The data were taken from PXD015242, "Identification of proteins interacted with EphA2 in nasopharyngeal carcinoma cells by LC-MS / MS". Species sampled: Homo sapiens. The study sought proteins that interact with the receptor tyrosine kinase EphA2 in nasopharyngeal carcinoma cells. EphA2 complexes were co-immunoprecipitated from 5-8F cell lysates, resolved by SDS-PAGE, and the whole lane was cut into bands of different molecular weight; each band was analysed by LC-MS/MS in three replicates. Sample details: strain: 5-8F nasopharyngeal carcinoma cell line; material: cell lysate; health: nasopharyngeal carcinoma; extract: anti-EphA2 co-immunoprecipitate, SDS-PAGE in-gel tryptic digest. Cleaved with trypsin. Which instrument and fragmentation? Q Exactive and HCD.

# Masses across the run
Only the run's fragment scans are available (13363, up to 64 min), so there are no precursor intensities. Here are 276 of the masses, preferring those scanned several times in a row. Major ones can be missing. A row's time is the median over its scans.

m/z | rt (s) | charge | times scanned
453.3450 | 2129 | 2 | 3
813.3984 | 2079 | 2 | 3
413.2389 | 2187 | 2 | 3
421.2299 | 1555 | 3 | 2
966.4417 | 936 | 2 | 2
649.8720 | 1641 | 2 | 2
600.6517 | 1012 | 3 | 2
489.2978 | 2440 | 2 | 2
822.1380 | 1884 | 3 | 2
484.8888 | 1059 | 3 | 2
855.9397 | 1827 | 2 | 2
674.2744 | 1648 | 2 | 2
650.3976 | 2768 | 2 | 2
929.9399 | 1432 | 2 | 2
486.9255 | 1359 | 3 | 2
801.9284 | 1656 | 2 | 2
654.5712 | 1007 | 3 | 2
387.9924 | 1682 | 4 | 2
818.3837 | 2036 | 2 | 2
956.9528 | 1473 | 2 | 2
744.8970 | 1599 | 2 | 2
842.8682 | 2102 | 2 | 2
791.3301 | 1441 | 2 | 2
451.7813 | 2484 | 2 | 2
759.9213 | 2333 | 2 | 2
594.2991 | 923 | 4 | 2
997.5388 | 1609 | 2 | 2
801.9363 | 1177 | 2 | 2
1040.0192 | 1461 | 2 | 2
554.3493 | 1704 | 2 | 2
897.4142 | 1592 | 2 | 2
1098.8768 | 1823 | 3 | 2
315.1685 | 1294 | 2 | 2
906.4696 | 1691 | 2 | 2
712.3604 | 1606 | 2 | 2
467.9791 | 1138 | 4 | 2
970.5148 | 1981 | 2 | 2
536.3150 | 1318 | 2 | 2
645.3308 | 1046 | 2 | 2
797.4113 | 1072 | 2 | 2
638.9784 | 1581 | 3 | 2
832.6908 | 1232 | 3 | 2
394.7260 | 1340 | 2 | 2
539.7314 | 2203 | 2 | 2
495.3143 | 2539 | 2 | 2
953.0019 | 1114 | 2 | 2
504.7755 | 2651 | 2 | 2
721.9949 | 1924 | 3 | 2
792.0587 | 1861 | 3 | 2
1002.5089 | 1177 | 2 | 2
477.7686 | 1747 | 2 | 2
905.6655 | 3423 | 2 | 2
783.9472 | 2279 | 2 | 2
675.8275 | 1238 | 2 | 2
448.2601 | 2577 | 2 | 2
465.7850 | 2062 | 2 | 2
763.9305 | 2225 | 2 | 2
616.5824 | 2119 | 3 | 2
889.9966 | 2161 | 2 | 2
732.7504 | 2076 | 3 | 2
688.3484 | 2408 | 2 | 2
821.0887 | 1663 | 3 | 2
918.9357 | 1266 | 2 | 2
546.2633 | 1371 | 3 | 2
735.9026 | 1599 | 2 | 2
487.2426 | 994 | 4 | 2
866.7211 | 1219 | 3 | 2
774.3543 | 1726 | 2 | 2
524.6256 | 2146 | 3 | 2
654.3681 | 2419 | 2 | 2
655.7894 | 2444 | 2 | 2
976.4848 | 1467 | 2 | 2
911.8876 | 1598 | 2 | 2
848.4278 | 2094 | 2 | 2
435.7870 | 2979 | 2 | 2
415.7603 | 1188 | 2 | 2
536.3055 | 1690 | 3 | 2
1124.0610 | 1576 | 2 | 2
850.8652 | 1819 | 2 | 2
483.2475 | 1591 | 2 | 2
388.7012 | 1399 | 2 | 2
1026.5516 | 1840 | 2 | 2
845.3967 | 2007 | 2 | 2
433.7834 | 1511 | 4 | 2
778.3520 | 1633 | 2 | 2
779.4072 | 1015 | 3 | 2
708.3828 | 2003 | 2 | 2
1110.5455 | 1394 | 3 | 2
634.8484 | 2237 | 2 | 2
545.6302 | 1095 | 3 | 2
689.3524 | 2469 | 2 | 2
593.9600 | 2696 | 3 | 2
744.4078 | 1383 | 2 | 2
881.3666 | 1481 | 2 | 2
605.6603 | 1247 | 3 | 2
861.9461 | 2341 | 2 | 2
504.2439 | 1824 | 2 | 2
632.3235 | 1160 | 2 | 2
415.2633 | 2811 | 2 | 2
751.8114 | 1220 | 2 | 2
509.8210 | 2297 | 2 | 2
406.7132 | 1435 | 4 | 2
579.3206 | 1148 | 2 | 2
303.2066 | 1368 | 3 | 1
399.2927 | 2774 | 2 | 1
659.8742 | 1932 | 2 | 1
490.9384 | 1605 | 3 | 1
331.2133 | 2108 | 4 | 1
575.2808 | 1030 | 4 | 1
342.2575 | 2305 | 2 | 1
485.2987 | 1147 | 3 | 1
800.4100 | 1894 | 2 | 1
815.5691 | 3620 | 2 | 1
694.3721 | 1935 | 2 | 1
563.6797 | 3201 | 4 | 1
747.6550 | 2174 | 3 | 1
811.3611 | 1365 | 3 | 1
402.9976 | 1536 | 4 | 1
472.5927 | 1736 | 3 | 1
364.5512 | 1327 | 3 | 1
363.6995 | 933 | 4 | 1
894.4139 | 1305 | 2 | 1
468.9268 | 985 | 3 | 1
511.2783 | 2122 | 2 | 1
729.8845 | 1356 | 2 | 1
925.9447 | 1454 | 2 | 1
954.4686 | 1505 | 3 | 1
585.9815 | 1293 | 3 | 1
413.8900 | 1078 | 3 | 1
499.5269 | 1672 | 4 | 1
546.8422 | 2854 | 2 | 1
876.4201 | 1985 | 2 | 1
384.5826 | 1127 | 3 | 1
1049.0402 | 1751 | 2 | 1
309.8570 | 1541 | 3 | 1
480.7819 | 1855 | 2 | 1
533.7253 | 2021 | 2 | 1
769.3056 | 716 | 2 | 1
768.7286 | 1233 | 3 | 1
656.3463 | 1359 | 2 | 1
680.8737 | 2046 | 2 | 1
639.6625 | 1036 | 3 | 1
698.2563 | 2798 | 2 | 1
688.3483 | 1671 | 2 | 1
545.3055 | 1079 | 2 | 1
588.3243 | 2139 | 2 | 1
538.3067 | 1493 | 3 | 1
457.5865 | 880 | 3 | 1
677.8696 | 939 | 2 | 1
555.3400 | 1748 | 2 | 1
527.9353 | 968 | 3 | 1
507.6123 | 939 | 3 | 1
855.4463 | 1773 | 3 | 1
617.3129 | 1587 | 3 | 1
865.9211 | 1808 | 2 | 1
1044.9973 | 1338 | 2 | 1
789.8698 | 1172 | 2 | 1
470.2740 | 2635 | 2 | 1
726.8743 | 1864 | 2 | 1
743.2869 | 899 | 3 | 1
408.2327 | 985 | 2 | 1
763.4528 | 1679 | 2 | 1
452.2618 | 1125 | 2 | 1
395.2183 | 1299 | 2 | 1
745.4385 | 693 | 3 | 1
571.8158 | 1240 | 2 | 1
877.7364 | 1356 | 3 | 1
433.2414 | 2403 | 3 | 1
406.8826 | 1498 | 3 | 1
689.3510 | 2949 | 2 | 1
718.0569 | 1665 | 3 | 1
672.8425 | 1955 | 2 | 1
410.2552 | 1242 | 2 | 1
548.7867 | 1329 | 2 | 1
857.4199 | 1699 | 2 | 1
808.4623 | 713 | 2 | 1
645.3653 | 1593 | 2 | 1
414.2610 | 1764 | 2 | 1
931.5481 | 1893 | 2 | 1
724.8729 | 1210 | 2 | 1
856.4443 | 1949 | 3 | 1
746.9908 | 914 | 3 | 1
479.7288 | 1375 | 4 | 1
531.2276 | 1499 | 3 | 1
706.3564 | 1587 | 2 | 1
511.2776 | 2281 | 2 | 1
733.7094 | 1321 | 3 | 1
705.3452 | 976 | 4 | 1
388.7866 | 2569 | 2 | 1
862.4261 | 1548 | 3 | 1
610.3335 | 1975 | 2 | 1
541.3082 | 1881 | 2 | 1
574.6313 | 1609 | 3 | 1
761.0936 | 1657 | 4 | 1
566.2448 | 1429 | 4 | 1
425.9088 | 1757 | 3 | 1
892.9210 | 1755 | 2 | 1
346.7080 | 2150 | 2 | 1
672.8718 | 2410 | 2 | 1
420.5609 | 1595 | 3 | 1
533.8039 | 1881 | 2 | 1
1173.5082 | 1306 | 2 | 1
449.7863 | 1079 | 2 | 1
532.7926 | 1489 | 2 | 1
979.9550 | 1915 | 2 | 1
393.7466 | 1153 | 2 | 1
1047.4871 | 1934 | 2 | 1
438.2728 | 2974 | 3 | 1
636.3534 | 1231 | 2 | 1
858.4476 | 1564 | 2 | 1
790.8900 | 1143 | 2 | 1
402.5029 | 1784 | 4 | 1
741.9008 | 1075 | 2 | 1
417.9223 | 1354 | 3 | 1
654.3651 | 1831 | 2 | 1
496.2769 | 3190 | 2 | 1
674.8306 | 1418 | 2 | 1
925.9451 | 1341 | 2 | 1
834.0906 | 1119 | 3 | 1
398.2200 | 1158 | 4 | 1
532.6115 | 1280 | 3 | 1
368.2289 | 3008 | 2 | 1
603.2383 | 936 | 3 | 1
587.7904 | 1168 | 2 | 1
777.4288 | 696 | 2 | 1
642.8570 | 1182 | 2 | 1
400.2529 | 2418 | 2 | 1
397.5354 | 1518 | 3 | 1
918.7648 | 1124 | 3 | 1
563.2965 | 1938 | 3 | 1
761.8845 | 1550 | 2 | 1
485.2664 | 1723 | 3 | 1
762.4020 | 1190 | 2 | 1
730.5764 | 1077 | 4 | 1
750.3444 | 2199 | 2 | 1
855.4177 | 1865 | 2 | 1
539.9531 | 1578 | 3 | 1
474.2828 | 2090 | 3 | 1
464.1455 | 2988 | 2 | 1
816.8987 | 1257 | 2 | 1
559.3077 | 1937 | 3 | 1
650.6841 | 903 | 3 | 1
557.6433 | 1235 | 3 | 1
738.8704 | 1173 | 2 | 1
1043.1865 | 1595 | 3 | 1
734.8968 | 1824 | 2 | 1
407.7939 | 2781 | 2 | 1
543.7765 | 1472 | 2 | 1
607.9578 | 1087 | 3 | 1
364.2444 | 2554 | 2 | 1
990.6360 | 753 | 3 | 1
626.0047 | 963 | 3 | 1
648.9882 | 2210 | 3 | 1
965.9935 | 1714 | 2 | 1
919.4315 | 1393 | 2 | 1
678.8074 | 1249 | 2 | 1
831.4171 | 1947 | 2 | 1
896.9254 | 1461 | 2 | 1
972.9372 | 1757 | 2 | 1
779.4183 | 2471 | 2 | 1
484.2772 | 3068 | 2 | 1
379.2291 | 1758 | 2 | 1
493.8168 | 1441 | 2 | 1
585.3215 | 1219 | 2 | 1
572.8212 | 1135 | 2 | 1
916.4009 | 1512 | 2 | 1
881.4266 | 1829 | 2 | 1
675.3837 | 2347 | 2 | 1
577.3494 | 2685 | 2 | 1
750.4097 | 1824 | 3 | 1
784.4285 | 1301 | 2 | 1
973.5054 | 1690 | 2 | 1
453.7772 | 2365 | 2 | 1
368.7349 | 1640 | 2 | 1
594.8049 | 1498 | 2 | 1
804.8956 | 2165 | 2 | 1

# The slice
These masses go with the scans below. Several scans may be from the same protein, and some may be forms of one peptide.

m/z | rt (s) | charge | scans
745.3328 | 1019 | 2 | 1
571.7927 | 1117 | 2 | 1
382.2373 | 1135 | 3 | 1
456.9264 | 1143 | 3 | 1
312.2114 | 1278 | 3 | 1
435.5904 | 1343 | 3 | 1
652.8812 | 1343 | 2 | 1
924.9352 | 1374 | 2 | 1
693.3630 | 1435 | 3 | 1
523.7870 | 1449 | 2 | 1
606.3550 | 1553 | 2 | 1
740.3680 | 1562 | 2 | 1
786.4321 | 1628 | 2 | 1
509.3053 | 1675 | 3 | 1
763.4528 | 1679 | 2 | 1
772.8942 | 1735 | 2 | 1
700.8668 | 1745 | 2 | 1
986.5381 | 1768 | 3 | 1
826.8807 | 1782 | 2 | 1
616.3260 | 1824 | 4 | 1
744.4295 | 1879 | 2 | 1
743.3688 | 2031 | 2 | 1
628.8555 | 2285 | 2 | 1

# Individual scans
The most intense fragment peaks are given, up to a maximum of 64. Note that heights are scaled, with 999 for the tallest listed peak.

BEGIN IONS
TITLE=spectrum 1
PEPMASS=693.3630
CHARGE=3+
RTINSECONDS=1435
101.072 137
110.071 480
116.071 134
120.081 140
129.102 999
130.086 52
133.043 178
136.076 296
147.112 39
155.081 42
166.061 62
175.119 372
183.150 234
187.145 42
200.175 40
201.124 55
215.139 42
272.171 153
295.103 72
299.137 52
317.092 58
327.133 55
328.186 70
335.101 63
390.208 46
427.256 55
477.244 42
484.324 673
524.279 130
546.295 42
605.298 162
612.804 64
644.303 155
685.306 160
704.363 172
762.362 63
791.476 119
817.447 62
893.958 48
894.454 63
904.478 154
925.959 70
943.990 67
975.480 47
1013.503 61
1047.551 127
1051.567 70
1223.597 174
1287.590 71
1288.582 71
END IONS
Possible sequences:
* KVDLVVHPSM(ox)DQNDPLVR 90%
Source protein: General transcription factor 3C polypeptide 1 (GTF3C1, Q12789)
Interpreted peaks: y1 (175.119) | y4 (484.324) | y11 (1287.590) | y11++ (644.303) | y13++ (762.362) | y16++ (925.959) | y17++ (975.480) | b7 (791.476) | y11-CH4SO (1223.597) | b16-H2O++ (893.958) | a2 (200.175) | internal VDL (328.186) | internal VDLV (427.256) | Imm-Q (101.072) | Imm-H (110.071) | b16-H2O++ iso1 (894.454)

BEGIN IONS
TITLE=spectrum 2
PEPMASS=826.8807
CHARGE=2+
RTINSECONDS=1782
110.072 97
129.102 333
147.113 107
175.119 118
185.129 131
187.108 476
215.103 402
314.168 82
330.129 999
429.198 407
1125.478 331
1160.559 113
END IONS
Possible sequences:
* DVDVVC(cam)VDM(ox)SIEQK 90%
Source protein: Transcription termination factor 1 (TTF1, Q15361)
Interpreted peaks: y1 (147.113) | b2 (215.103) | b3 (330.129) | b4 (429.198) | y1-H2O (129.102) | y10-CH4SO (1160.559) | a2 (187.108) | internal VDV (314.168)

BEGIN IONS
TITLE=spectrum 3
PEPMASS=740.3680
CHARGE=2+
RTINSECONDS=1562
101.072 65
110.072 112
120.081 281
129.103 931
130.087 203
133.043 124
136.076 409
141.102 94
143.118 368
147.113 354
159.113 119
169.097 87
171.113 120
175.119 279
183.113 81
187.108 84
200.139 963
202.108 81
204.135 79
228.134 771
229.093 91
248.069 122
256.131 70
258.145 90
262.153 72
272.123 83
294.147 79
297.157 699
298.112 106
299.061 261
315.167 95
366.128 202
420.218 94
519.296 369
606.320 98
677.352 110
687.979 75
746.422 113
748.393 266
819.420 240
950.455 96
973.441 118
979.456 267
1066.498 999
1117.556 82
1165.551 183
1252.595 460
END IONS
Possible sequences:
* NLSVSC(cam)AAASVASSR 99%
Source protein: Endoribonuclease Dicer (DICER1, Q9UPY3)
Interpreted peaks: y1 (175.119) | y2 (262.153) | y4 (420.218) | y5 (519.296) | y6 (606.320) | y7 (677.352) | y8 (748.393) | y9 (819.420) | y10 (979.456) | y11 (1066.498) | y12 (1165.551) | y13 (1252.595) | b2 (228.134) | b3 (315.167) | b3-H2O (297.157) | a2 (200.139) | internal VA-CO (143.118) | internal SV-CO (159.113) | internal SV-H2O (169.097) | internal VA (171.113) | internal SV (187.108) | internal SC(cam) (248.069) | internal ASV (258.145) | Imm-C(cam) (133.043)

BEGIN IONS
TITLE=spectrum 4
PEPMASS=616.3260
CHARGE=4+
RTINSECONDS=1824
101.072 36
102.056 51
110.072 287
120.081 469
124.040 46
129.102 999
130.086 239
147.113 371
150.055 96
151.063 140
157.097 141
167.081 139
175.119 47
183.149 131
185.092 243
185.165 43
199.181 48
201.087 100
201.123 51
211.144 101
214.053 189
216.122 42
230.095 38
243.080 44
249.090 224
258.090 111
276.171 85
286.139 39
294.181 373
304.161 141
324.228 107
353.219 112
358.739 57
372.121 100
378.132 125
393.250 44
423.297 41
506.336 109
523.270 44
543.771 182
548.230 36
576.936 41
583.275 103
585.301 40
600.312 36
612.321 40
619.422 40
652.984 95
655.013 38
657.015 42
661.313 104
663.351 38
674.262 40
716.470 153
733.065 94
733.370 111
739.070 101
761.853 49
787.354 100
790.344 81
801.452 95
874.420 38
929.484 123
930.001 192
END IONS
Possible sequences:
* TM(ox)EVKPC(cam)PFRPYHSPLLVFK 99%
Source protein: Zinc finger C3H1 domain-containing protein (ZFC3H1, O60293)
Interpreted peaks: y1 (147.113) | y2 (294.181) | y3 (393.250) | y4 (506.336) | y5 (619.422) | y6 (716.470) | y6++ (358.739) | b2 (249.090) | b3 (378.132) | b16+++ (652.984) | y1-H2O (129.102) | y1-NH3 (130.086) | y2-H2O (276.171) | b2-CH4SO (185.092) | internal PLL (324.228) | internal PLLV (423.297) | Imm-E (102.056) | Imm-H (110.072) | Imm-F (120.081)

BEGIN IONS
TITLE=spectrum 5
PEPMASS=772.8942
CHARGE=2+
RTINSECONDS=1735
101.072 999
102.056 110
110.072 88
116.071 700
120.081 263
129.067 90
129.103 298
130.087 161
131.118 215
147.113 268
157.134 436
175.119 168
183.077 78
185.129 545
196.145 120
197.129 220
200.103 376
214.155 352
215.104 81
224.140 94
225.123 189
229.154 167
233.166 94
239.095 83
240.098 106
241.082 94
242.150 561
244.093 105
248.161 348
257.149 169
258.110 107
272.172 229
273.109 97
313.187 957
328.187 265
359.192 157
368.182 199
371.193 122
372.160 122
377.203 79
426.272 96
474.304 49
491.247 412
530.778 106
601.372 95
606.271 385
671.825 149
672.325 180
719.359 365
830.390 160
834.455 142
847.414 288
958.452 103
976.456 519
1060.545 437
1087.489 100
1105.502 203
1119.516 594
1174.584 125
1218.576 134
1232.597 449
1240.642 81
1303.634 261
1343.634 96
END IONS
Possible sequences:
* LQENPESC(cam)LSIVR 99%
Source protein: Transcription termination factor 1 (TTF1, Q15361)
Interpreted peaks: y1 (175.119) | y4 (474.304) | y7 (834.455) | y9 (1060.545) | y9++ (530.778) | y10 (1174.584) | y11 (1303.634) | b2 (242.150) | b3 (371.193) | b2-H2O (224.140) | b2-NH3 (225.123) | a2 (214.155) | Imm-Q (101.072) | Imm-E (102.056)

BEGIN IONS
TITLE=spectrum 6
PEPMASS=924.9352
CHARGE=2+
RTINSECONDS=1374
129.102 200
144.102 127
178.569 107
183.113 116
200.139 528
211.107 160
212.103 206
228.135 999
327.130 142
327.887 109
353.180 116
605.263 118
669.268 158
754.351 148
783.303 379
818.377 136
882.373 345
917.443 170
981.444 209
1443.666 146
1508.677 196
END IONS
Possible sequences:
* NLNPNDSIVVNSC(cam)QM(ox)K 90%
Source protein: General transcription factor 3C polypeptide 1 (GTF3C1, Q12789)
Interpreted peaks: y5 (669.268) | y6 (783.303) | y7 (882.373) | y8 (981.444) | y13++ (754.351) | b2 (228.135) | y1-H2O (129.102) | y7-CH4SO (818.377) | y8-CH4SO (917.443) | b2-NH3 (211.107) | a2 (200.139) | internal NP (212.103) | internal PND (327.130)

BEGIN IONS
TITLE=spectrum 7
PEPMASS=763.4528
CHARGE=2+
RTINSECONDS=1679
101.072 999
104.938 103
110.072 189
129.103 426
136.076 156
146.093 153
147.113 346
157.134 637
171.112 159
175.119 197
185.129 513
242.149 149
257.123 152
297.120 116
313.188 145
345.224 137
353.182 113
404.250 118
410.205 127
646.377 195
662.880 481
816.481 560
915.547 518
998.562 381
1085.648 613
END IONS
Possible sequences:
* ALQQGLVGLELKEK 99%
Source protein: Epiplakin (EPPK1, P58107)
Interpreted peaks: y1 (147.113) | y3 (404.250) | y5 (646.377) | y7 (816.481) | y8 (915.547) | y10 (1085.648) | b2 (185.129) | b3 (313.188) | y1-H2O (129.103) | y12-NH3++ (662.880) | a2 (157.134) | internal GL (171.112) | internal LQ (242.149) | internal QQ (257.123) | Imm-Q (101.072)

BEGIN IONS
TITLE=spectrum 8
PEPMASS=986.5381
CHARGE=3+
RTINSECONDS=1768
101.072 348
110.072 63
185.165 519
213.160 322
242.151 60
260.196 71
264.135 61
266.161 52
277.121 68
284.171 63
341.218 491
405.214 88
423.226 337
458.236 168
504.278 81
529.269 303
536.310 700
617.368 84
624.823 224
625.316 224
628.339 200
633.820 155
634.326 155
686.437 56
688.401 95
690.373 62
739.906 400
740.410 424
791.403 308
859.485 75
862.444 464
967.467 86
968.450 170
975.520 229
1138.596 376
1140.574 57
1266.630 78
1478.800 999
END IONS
Possible sequences: unidentified

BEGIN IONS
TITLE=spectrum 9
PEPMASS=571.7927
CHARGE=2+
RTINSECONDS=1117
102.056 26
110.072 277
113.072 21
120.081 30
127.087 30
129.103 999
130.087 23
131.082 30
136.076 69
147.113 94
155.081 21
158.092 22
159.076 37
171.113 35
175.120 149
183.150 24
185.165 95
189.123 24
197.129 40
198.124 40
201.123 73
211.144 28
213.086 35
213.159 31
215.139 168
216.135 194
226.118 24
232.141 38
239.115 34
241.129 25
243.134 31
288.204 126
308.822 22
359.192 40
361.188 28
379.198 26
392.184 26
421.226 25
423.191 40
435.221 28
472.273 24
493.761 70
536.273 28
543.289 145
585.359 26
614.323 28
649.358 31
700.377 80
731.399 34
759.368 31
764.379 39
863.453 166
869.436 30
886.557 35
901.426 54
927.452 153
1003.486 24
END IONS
Possible sequences:
* SKYDILM(ox)EK 99%
Source protein: General transcription factor 3C polypeptide 1 (GTF3C1, Q12789)
Interpreted peaks: y1 (147.113) | y3 (423.191) | y4 (536.273) | y5 (649.358) | y6 (764.379) | y7 (927.452) | b2 (216.135) | b3 (379.198) | y1-H2O (129.103) | y1-NH3 (130.087) | y3-CH4SO (359.192) | y5-CH4SO (585.359) | y7-CH4SO (863.453) | b2-H2O (198.124) | b3-H2O (361.188) | Imm-E (102.056) | Imm-Y (136.076)

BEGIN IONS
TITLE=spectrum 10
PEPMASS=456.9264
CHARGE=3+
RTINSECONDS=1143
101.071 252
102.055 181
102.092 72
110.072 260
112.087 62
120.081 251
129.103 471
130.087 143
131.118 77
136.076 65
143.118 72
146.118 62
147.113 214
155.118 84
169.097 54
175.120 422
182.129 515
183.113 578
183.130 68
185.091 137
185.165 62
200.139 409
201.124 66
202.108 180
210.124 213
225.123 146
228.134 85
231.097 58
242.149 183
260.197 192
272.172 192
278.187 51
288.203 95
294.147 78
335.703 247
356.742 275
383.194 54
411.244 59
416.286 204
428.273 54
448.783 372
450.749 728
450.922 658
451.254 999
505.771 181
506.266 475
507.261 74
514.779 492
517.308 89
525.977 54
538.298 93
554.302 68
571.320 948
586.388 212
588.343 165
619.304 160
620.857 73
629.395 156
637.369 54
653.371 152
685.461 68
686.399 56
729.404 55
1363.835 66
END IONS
Possible sequences:
* QVLQTELERPR 99%
Source protein: Microtubule cross-linking factor 2 (MTCL2, O94964)
Interpreted peaks: y1 (175.120) | y2 (272.172) | y3 (428.273) | y5++ (335.703) | y7++ (450.749) | y8++ (514.779) | y9++ (571.320) | y10++ (620.857) | b2 (228.134) | y3-NH3 (411.244) | y5-NH3 (653.371) | y8-H2O++ (505.771) | y8-NH3++ (506.266) | b2-H2O (210.124) | a1 (101.071) | a2 (200.139) | prec-H2O+++ (450.922) | prec-NH3+++ (451.254) | internal TE (231.097) | internal LQ (242.149) | Imm-E (102.055) | Imm-R-NH3 (112.087)

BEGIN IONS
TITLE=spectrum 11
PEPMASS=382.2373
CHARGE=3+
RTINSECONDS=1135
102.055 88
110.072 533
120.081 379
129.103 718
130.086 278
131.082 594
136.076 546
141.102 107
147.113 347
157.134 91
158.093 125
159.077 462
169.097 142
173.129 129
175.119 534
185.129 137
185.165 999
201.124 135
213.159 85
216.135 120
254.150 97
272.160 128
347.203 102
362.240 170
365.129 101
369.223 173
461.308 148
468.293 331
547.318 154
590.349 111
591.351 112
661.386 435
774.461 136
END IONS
Possible sequences:
* VISALAEVSKK 99%
Source protein: Isoform 3 of Kinesin-like protein KIF1B (KIF1B, O60333-3) (or a close relative)
Interpreted peaks: y1 (147.113) | y3 (362.240) | y4 (461.308) | y5 (590.349) | y6 (661.386) | y7 (774.461) | b2 (213.159) | y1-H2O (129.103) | y1-NH3 (130.086) | a2 (185.165) | internal ISA-H2O (254.150) | internal ISA (272.160) | Imm-E (102.055)

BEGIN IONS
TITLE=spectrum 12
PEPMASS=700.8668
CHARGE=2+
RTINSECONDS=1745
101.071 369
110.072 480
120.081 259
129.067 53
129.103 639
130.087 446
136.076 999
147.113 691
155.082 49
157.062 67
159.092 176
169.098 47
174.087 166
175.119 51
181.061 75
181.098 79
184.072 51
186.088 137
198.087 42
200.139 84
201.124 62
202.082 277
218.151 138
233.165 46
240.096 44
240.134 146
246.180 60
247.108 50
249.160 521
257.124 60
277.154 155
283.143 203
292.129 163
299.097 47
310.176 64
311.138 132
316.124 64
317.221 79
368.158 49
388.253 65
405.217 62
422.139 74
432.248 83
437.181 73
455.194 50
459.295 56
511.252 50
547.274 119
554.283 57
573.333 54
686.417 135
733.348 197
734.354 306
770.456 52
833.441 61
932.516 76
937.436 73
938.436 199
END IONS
Possible sequences:
* LYQYM(ox)LNAGLAK 99%
Source protein: General transcription factor 3C polypeptide 1 (GTF3C1, Q12789)
Interpreted peaks: y1 (147.113) | y2 (218.151) | y4 (388.253) | y5 (459.295) | y6 (573.333) | y7 (686.417) | y8 (833.441) | b2 (277.154) | b3 (405.217) | y1-H2O (129.103) | y1-NH3 (130.087) | y2-H2O (200.139) | y2-NH3 (201.124) | y9-CH4SO (932.516) | y10-NH3++ (554.283) | a2 (249.160) | internal YQY (455.194) | Imm-Q (101.071) | Imm-Y (136.076)
Looks chimeric with: NSNM(ox)GFWDDAVK (2+), giving b2 (202.082) | y2 (246.180) | b3 (316.124) | y3 (317.221) | y4 (432.248) | y5 (547.274) | y6 (733.348) | y8 (937.436)

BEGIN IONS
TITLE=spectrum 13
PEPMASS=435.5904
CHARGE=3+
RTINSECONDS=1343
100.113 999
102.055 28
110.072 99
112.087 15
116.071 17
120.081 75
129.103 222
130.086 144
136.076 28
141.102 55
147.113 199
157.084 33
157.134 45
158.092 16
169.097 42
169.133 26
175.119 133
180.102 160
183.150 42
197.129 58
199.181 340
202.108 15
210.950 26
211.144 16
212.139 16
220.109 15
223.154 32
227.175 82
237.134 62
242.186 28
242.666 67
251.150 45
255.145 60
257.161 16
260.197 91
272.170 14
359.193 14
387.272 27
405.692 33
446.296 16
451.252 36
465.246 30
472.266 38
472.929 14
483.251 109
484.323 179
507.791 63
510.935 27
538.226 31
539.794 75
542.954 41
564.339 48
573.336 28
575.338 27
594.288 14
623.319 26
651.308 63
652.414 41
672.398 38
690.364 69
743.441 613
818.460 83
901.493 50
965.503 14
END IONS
Possible sequences:
* ILLM(ox)KDESVLK 99%
Source protein: Zinc finger C3H1 domain-containing protein (ZFC3H1, O60293)
Interpreted peaks: y1 (147.113) | y2 (260.197) | y4 (446.296) | y5 (575.338) | y6 (690.364) | y7 (818.460) | y8 (965.503) | y8++ (483.251) | y9++ (539.794) | b2 (227.175) | y1-H2O (129.103) | y1-NH3 (130.086) | y2-H2O (242.186) | y8-CH4SO (901.493) | y8-CH4SO++ (451.252) | y9-CH4SO++ (507.791) | a2 (199.181) | Imm-E (102.055)

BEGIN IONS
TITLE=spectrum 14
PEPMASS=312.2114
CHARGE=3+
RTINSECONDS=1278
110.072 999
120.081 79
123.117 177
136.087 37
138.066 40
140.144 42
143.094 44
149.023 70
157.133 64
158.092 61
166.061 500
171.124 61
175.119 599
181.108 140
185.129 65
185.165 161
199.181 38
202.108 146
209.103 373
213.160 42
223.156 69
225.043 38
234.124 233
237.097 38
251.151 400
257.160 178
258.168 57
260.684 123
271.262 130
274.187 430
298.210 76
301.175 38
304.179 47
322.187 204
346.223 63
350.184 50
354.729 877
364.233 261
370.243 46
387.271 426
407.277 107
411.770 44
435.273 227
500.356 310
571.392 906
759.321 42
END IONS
Possible sequences:
* LIHAILVR 99%
Source protein: Microtubule cross-linking factor 2 (MTCL2, O94964)
Interpreted peaks: y1 (175.119) | y2 (274.187) | y3 (387.271) | y4 (500.356) | y5 (571.392) | y6++ (354.729) | b3 (364.233) | b4 (435.273) | y1-NH3 (158.092) | y2-NH3 (257.160) | y3-NH3 (370.243) | b3-H2O (346.223) | a2 (199.181) | a4 (407.277) | internal AI-CO (157.133) | internal HA-CO (181.108) | internal AI (185.129) | internal LV-CO (185.165) | internal HA (209.103) | internal LV (213.160) | internal IH-CO (223.156) | internal IH (251.151) | internal AIL (298.210) | internal IHA (322.187) | Imm-H (110.072)

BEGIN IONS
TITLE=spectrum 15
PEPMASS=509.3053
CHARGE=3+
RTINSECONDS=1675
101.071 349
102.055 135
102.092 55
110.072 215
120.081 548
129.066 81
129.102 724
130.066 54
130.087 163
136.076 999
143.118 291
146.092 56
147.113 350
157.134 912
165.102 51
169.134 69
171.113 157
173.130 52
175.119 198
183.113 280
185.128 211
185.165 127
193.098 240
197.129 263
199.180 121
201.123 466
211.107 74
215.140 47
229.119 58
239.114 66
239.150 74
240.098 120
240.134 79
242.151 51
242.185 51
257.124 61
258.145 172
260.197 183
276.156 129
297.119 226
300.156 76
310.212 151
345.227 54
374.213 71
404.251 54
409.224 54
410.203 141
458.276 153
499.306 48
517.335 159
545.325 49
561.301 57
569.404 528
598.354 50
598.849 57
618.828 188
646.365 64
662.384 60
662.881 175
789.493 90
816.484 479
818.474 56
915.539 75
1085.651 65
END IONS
The same neutral mass as scan 7, at another charge and at about the same time. Shared peaks include scan 7's b2, y1, y3, y7 and y10.
Possible sequences:
* ALQQGLVGLELKEK 99%
Source protein: Epiplakin (EPPK1, P58107)
Interpreted peaks: y1 (147.113) | y2 (276.156) | y3 (404.251) | y4 (517.335) | y7 (816.484) | y8++ (458.276) | y10 (1085.651) | b2 (185.128) | y1-H2O (129.102) | y1-NH3 (130.087) | y2-H2O (258.145) | y2-NH3++ (130.066) | y11-H2O++ (598.354) | y11-NH3++ (598.849) | y12-H2O++ (662.384) | y12-NH3++ (662.881) | a2 (157.134) | internal GLE (300.156) | Imm-Q (101.071) | Imm-E (102.055)

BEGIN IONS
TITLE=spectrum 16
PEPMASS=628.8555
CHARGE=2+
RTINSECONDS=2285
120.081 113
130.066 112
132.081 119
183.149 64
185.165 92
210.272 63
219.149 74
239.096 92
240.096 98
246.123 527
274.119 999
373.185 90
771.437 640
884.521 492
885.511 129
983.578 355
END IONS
Possible sequences:
* SWVIGSPEILR 90%
Source protein: Microtubule-associated serine/threonine-protein kinase 2 (MAST2, Q6P0Q8)
Interpreted peaks: y7 (771.437) | y8 (884.521) | b2 (274.119) | b3 (373.185) | a2 (246.123)

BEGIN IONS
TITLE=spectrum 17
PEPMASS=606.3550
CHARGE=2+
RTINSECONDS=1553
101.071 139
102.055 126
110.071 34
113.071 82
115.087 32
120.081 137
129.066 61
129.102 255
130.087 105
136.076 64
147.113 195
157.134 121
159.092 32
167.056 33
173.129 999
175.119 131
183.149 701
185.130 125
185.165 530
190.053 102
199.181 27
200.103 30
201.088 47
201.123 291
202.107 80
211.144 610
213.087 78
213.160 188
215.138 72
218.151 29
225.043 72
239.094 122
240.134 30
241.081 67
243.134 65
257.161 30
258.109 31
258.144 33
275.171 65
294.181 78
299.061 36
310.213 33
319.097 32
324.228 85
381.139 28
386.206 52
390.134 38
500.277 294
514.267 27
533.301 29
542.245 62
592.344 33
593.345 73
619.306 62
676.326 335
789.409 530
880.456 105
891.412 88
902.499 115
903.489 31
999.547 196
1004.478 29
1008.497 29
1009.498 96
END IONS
Possible sequences:
* VLPLIGSQEQK 99%
Source protein: Isoform 3 of Kinesin-like protein KIF1B (KIF1B, O60333-3)
Interpreted peaks: y1 (147.113) | y2 (275.171) | y5 (619.306) | y6 (676.326) | y7 (789.409) | y8 (902.499) | y9 (999.547) | y9++ (500.277) | b2 (213.160) | b3 (310.213) | y1-H2O (129.102) | y1-NH3 (130.087) | y2-H2O (257.161) | y2-NH3 (258.144) | y3-H2O (386.206) | y4-H2O (514.267) | a2 (185.165) | internal LPL (324.228) | Imm-Q (101.071) | Imm-E (102.055)

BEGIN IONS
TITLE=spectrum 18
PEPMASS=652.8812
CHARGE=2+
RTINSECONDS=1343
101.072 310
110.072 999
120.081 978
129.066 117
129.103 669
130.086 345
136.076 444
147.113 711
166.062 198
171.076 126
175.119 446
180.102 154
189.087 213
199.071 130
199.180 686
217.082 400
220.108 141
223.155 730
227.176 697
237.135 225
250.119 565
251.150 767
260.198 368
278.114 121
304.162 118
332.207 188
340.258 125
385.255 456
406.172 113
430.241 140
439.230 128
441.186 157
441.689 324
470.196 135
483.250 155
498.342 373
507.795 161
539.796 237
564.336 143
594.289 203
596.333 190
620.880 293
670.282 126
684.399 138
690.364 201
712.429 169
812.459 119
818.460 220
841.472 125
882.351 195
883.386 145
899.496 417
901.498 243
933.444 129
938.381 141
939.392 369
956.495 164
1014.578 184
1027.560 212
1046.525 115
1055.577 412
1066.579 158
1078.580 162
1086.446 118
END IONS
Same neutral mass as scan 13, at another charge and at about the same time. Recurring here: that scan's b2, y1, y2, y6, y7, y8++ and y9++.
Possible sequences:
* ILLM(ox)KDESVLK 99%
Source protein: Zinc finger C3H1 domain-containing protein (ZFC3H1, O60293)
Interpreted peaks: y1 (147.113) | y2 (260.198) | y6 (690.364) | y7 (818.460) | y8++ (483.250) | y9 (1078.580) | y9++ (539.796) | y10++ (596.333) | b2 (227.176) | b3 (340.258) | b7++ (430.241) | y1-H2O (129.103) | y1-NH3 (130.086) | y8-CH4SO (901.498) | y9-CH4SO (1014.578) | y9-CH4SO++ (507.795) | y10-CH4SO++ (564.336) | b9-H2O (1027.560) | a2 (199.180) | prec-CH4SO++ (620.880)
Looks chimeric with: HLVDEPQNLIK (2+), giving b2 (251.150) | b5 (594.289) | y7 (841.472) | b8 (933.444) | b9 (1046.525) | y9 (1055.577)

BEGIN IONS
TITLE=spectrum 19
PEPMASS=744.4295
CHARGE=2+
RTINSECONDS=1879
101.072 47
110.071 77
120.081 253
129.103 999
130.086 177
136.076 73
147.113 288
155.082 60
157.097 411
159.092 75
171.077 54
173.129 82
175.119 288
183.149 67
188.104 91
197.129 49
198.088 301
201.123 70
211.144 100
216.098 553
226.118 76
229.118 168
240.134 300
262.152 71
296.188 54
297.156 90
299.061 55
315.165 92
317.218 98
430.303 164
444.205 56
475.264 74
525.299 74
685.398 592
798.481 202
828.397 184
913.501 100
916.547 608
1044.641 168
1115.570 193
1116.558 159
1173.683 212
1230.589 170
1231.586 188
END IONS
Possible sequences:
* NTVEKPELFLGLK 99%
Source protein: Zinc finger C3H1 domain-containing protein (ZFC3H1, O60293)
Interpreted peaks: y1 (147.113) | y3 (317.218) | y4 (430.303) | y8 (916.547) | y9 (1044.641) | y10 (1173.683) | b2 (216.098) | b3 (315.165) | b4 (444.205) | y1-H2O (129.103) | y1-NH3 (130.086) | b2-H2O (198.088) | b3-H2O (297.156) | a2 (188.104) | Imm-F (120.081)

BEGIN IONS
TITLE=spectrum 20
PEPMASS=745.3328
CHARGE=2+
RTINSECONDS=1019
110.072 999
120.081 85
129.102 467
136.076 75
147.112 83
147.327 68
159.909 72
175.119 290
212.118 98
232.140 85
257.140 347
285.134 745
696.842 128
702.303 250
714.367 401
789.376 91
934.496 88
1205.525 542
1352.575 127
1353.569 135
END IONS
Possible sequences:
* HFSTESVPDEEGR 90%
Source protein: Microtubule-associated serine/threonine-protein kinase 2 (MAST2, Q6P0Q8)
Interpreted peaks: y1 (175.119) | y2 (232.140) | y6 (702.303) | y11 (1205.525) | b2 (285.134) | a2 (257.140) | Imm-H (110.072) | Imm-F (120.081)

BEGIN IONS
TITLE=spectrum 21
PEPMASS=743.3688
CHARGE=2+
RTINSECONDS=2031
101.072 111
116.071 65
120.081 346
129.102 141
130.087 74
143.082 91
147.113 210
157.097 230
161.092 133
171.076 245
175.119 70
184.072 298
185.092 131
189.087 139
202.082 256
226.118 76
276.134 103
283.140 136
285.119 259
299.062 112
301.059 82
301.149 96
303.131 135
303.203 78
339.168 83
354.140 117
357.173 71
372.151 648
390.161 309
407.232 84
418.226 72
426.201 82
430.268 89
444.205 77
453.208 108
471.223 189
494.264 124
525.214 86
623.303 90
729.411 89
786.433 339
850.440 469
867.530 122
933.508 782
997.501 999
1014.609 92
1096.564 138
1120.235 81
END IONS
Possible sequences:
* STNSVFGGLESM(ox)IK 99%
Source protein: Zinc finger C3H1 domain-containing protein (ZFC3H1, O60293)
Interpreted peaks: y1 (147.113) | y3 (407.232) | y4 (494.264) | y5 (623.303) | y8 (850.440) | y9 (997.501) | y10 (1096.564) | b2 (189.087) | b3 (303.131) | b4 (390.161) | y1-H2O (129.102) | y1-NH3 (130.087) | y4-CH4SO (430.268) | y7-CH4SO (729.411) | y8-CH4SO (786.433) | y9-CH4SO (933.508) | b2-H2O (171.076) | b3-H2O (285.119) | b4-H2O (372.151) | b5-H2O (471.223) | a2 (161.092) | internal NS-H2O (184.072) | internal NS (202.082) | internal NSV-H2O (283.140) | internal NSV (301.149) | Imm-F (120.081)

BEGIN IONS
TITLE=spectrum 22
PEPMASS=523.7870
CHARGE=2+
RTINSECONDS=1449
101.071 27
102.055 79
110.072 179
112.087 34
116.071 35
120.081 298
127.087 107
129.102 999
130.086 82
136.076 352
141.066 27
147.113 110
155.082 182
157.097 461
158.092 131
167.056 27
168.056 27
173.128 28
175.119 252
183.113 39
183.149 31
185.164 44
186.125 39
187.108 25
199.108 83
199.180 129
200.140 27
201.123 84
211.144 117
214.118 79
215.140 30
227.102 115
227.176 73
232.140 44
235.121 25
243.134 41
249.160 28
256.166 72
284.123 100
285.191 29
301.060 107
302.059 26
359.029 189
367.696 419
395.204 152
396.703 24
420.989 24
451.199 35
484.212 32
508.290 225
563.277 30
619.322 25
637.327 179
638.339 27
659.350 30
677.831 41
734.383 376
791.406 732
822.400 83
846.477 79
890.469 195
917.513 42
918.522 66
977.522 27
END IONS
Possible sequences:
* GVVGPELYGR 99%
Source protein: Epiplakin (EPPK1, P58107)
Interpreted peaks: y1 (175.119) | y2 (232.140) | y3 (395.204) | y4 (508.290) | y5 (637.327) | y6 (734.383) | y6++ (367.696) | y7 (791.406) | y8 (890.469) | b2 (157.097) | b3 (256.166) | y1-NH3 (158.092) | y5-H2O (619.322) | a2 (129.102) | internal GP-CO (127.087) | internal GP (155.082) | internal PE-CO (199.108) | internal EL-CO (215.140) | internal PE (227.102) | internal EL (243.134) | internal GPE (284.123) | Imm-E (102.055) | Imm-R-NH3 (112.087) | Imm-Y (136.076)

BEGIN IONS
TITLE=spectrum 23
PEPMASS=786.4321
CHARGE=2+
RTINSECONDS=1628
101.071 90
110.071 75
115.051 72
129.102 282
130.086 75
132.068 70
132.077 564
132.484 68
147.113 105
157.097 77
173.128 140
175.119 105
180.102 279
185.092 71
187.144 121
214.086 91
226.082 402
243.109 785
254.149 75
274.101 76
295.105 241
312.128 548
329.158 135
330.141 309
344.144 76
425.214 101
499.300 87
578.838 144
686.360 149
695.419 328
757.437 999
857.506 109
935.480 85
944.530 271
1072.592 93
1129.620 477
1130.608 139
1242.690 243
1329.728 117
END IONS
Possible sequences:
* NQSLGQSAPSLTAGLK 90%
Source protein: Microtubule-associated serine/threonine-protein kinase 2 (MAST2, Q6P0Q8)
Interpreted peaks: y1 (147.113) | y9 (857.506) | y10 (944.530) | y11 (1072.592) | y12 (1129.620) | y13 (1242.690) | y14 (1329.728) | b2 (243.109) | b3 (330.141) | y1-H2O (129.102) | y1-NH3 (130.086) | b2-NH3 (226.082) | b3-H2O (312.128) | b4-H2O (425.214) | internal PS-CO (157.097) | internal PS (185.092) | Imm-Q (101.071)

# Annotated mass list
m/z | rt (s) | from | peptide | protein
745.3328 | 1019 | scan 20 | HFSTESVPDEEGR | MAST2
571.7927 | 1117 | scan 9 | SKYDILM(ox)EK | GTF3C1
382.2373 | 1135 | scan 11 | VISALAEVSKK | KIF1B (or a close relative)
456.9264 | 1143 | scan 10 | QVLQTELERPR | MTCL2
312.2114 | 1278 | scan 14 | LIHAILVR | MTCL2
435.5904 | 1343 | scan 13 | ILLM(ox)KDESVLK | ZFC3H1
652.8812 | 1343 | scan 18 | ILLM(ox)KDESVLK | ZFC3H1
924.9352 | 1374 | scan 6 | NLNPNDSIVVNSC(cam)QM(ox)K | GTF3C1
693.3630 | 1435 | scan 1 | KVDLVVHPSM(ox)DQNDPLVR | GTF3C1
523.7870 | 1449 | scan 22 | GVVGPELYGR | EPPK1
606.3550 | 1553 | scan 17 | VLPLIGSQEQK | KIF1B
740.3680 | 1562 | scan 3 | NLSVSC(cam)AAASVASSR | DICER1
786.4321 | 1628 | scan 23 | NQSLGQSAPSLTAGLK | MAST2
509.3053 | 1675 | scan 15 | ALQQGLVGLELKEK | EPPK1
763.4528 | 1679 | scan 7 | ALQQGLVGLELKEK | EPPK1
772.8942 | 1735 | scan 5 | LQENPESC(cam)LSIVR | TTF1
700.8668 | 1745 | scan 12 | LYQYM(ox)LNAGLAK | GTF3C1
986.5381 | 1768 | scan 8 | no label | -
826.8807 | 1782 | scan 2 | DVDVVC(cam)VDM(ox)SIEQK | TTF1
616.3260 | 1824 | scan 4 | TM(ox)EVKPC(cam)PFRPYHSPLLVFK | ZFC3H1
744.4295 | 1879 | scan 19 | NTVEKPELFLGLK | ZFC3H1
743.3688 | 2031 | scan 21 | STNSVFGGLESM(ox)IK | ZFC3H1
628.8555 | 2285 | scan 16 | SWVIGSPEILR | MAST2

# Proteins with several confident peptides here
- Scans 1, 6, 9 and 12: 4 peptides of General transcription factor 3C polypeptide 1 (GTF3C1, Q12789). These scans cover residues 253-261, 293-304, 687-704 and 1661-1676 of its 2109 residues.
- Scans 2 and 5: 2 peptides of Transcription termination factor 1 (TTF1, Q15361). These scans cover residues 122-135 and 701-713 of its 905 residues.
- Scans 4, 13, 18, 19 and 21: 4 peptides of Zinc finger C3H1 domain-containing protein (ZFC3H1, O60293). These scans cover residues 726-739, 838-848, 1075-1087 and 1135-1154 of its 1989 residues.
- Scans 7, 15 and 22: 2 peptides of Epiplakin (EPPK1, P58107). These scans cover residues 98-111 and 991-1000 of its 5088 residues.
- Scans 10 and 14: 2 peptides of Microtubule cross-linking factor 2 (MTCL2, O94964). These scans cover residues 346-356 and 709-716 of its 1661 residues.
- Scans 11 and 17: 2 peptides of Isoform 3 of Kinesin-like protein KIF1B (KIF1B, O60333-3). These scans cover residues 281-291 and 857-867 of its 1153 residues. 1 of the peptides could also come from a close relative.
- Scans 16, 20 and 23: 3 peptides of Microtubule-associated serine/threonine-protein kinase 2 (MAST2, Q6P0Q8). These scans cover residues 142-157, 276-288 and 895-905 of its 1798 residues.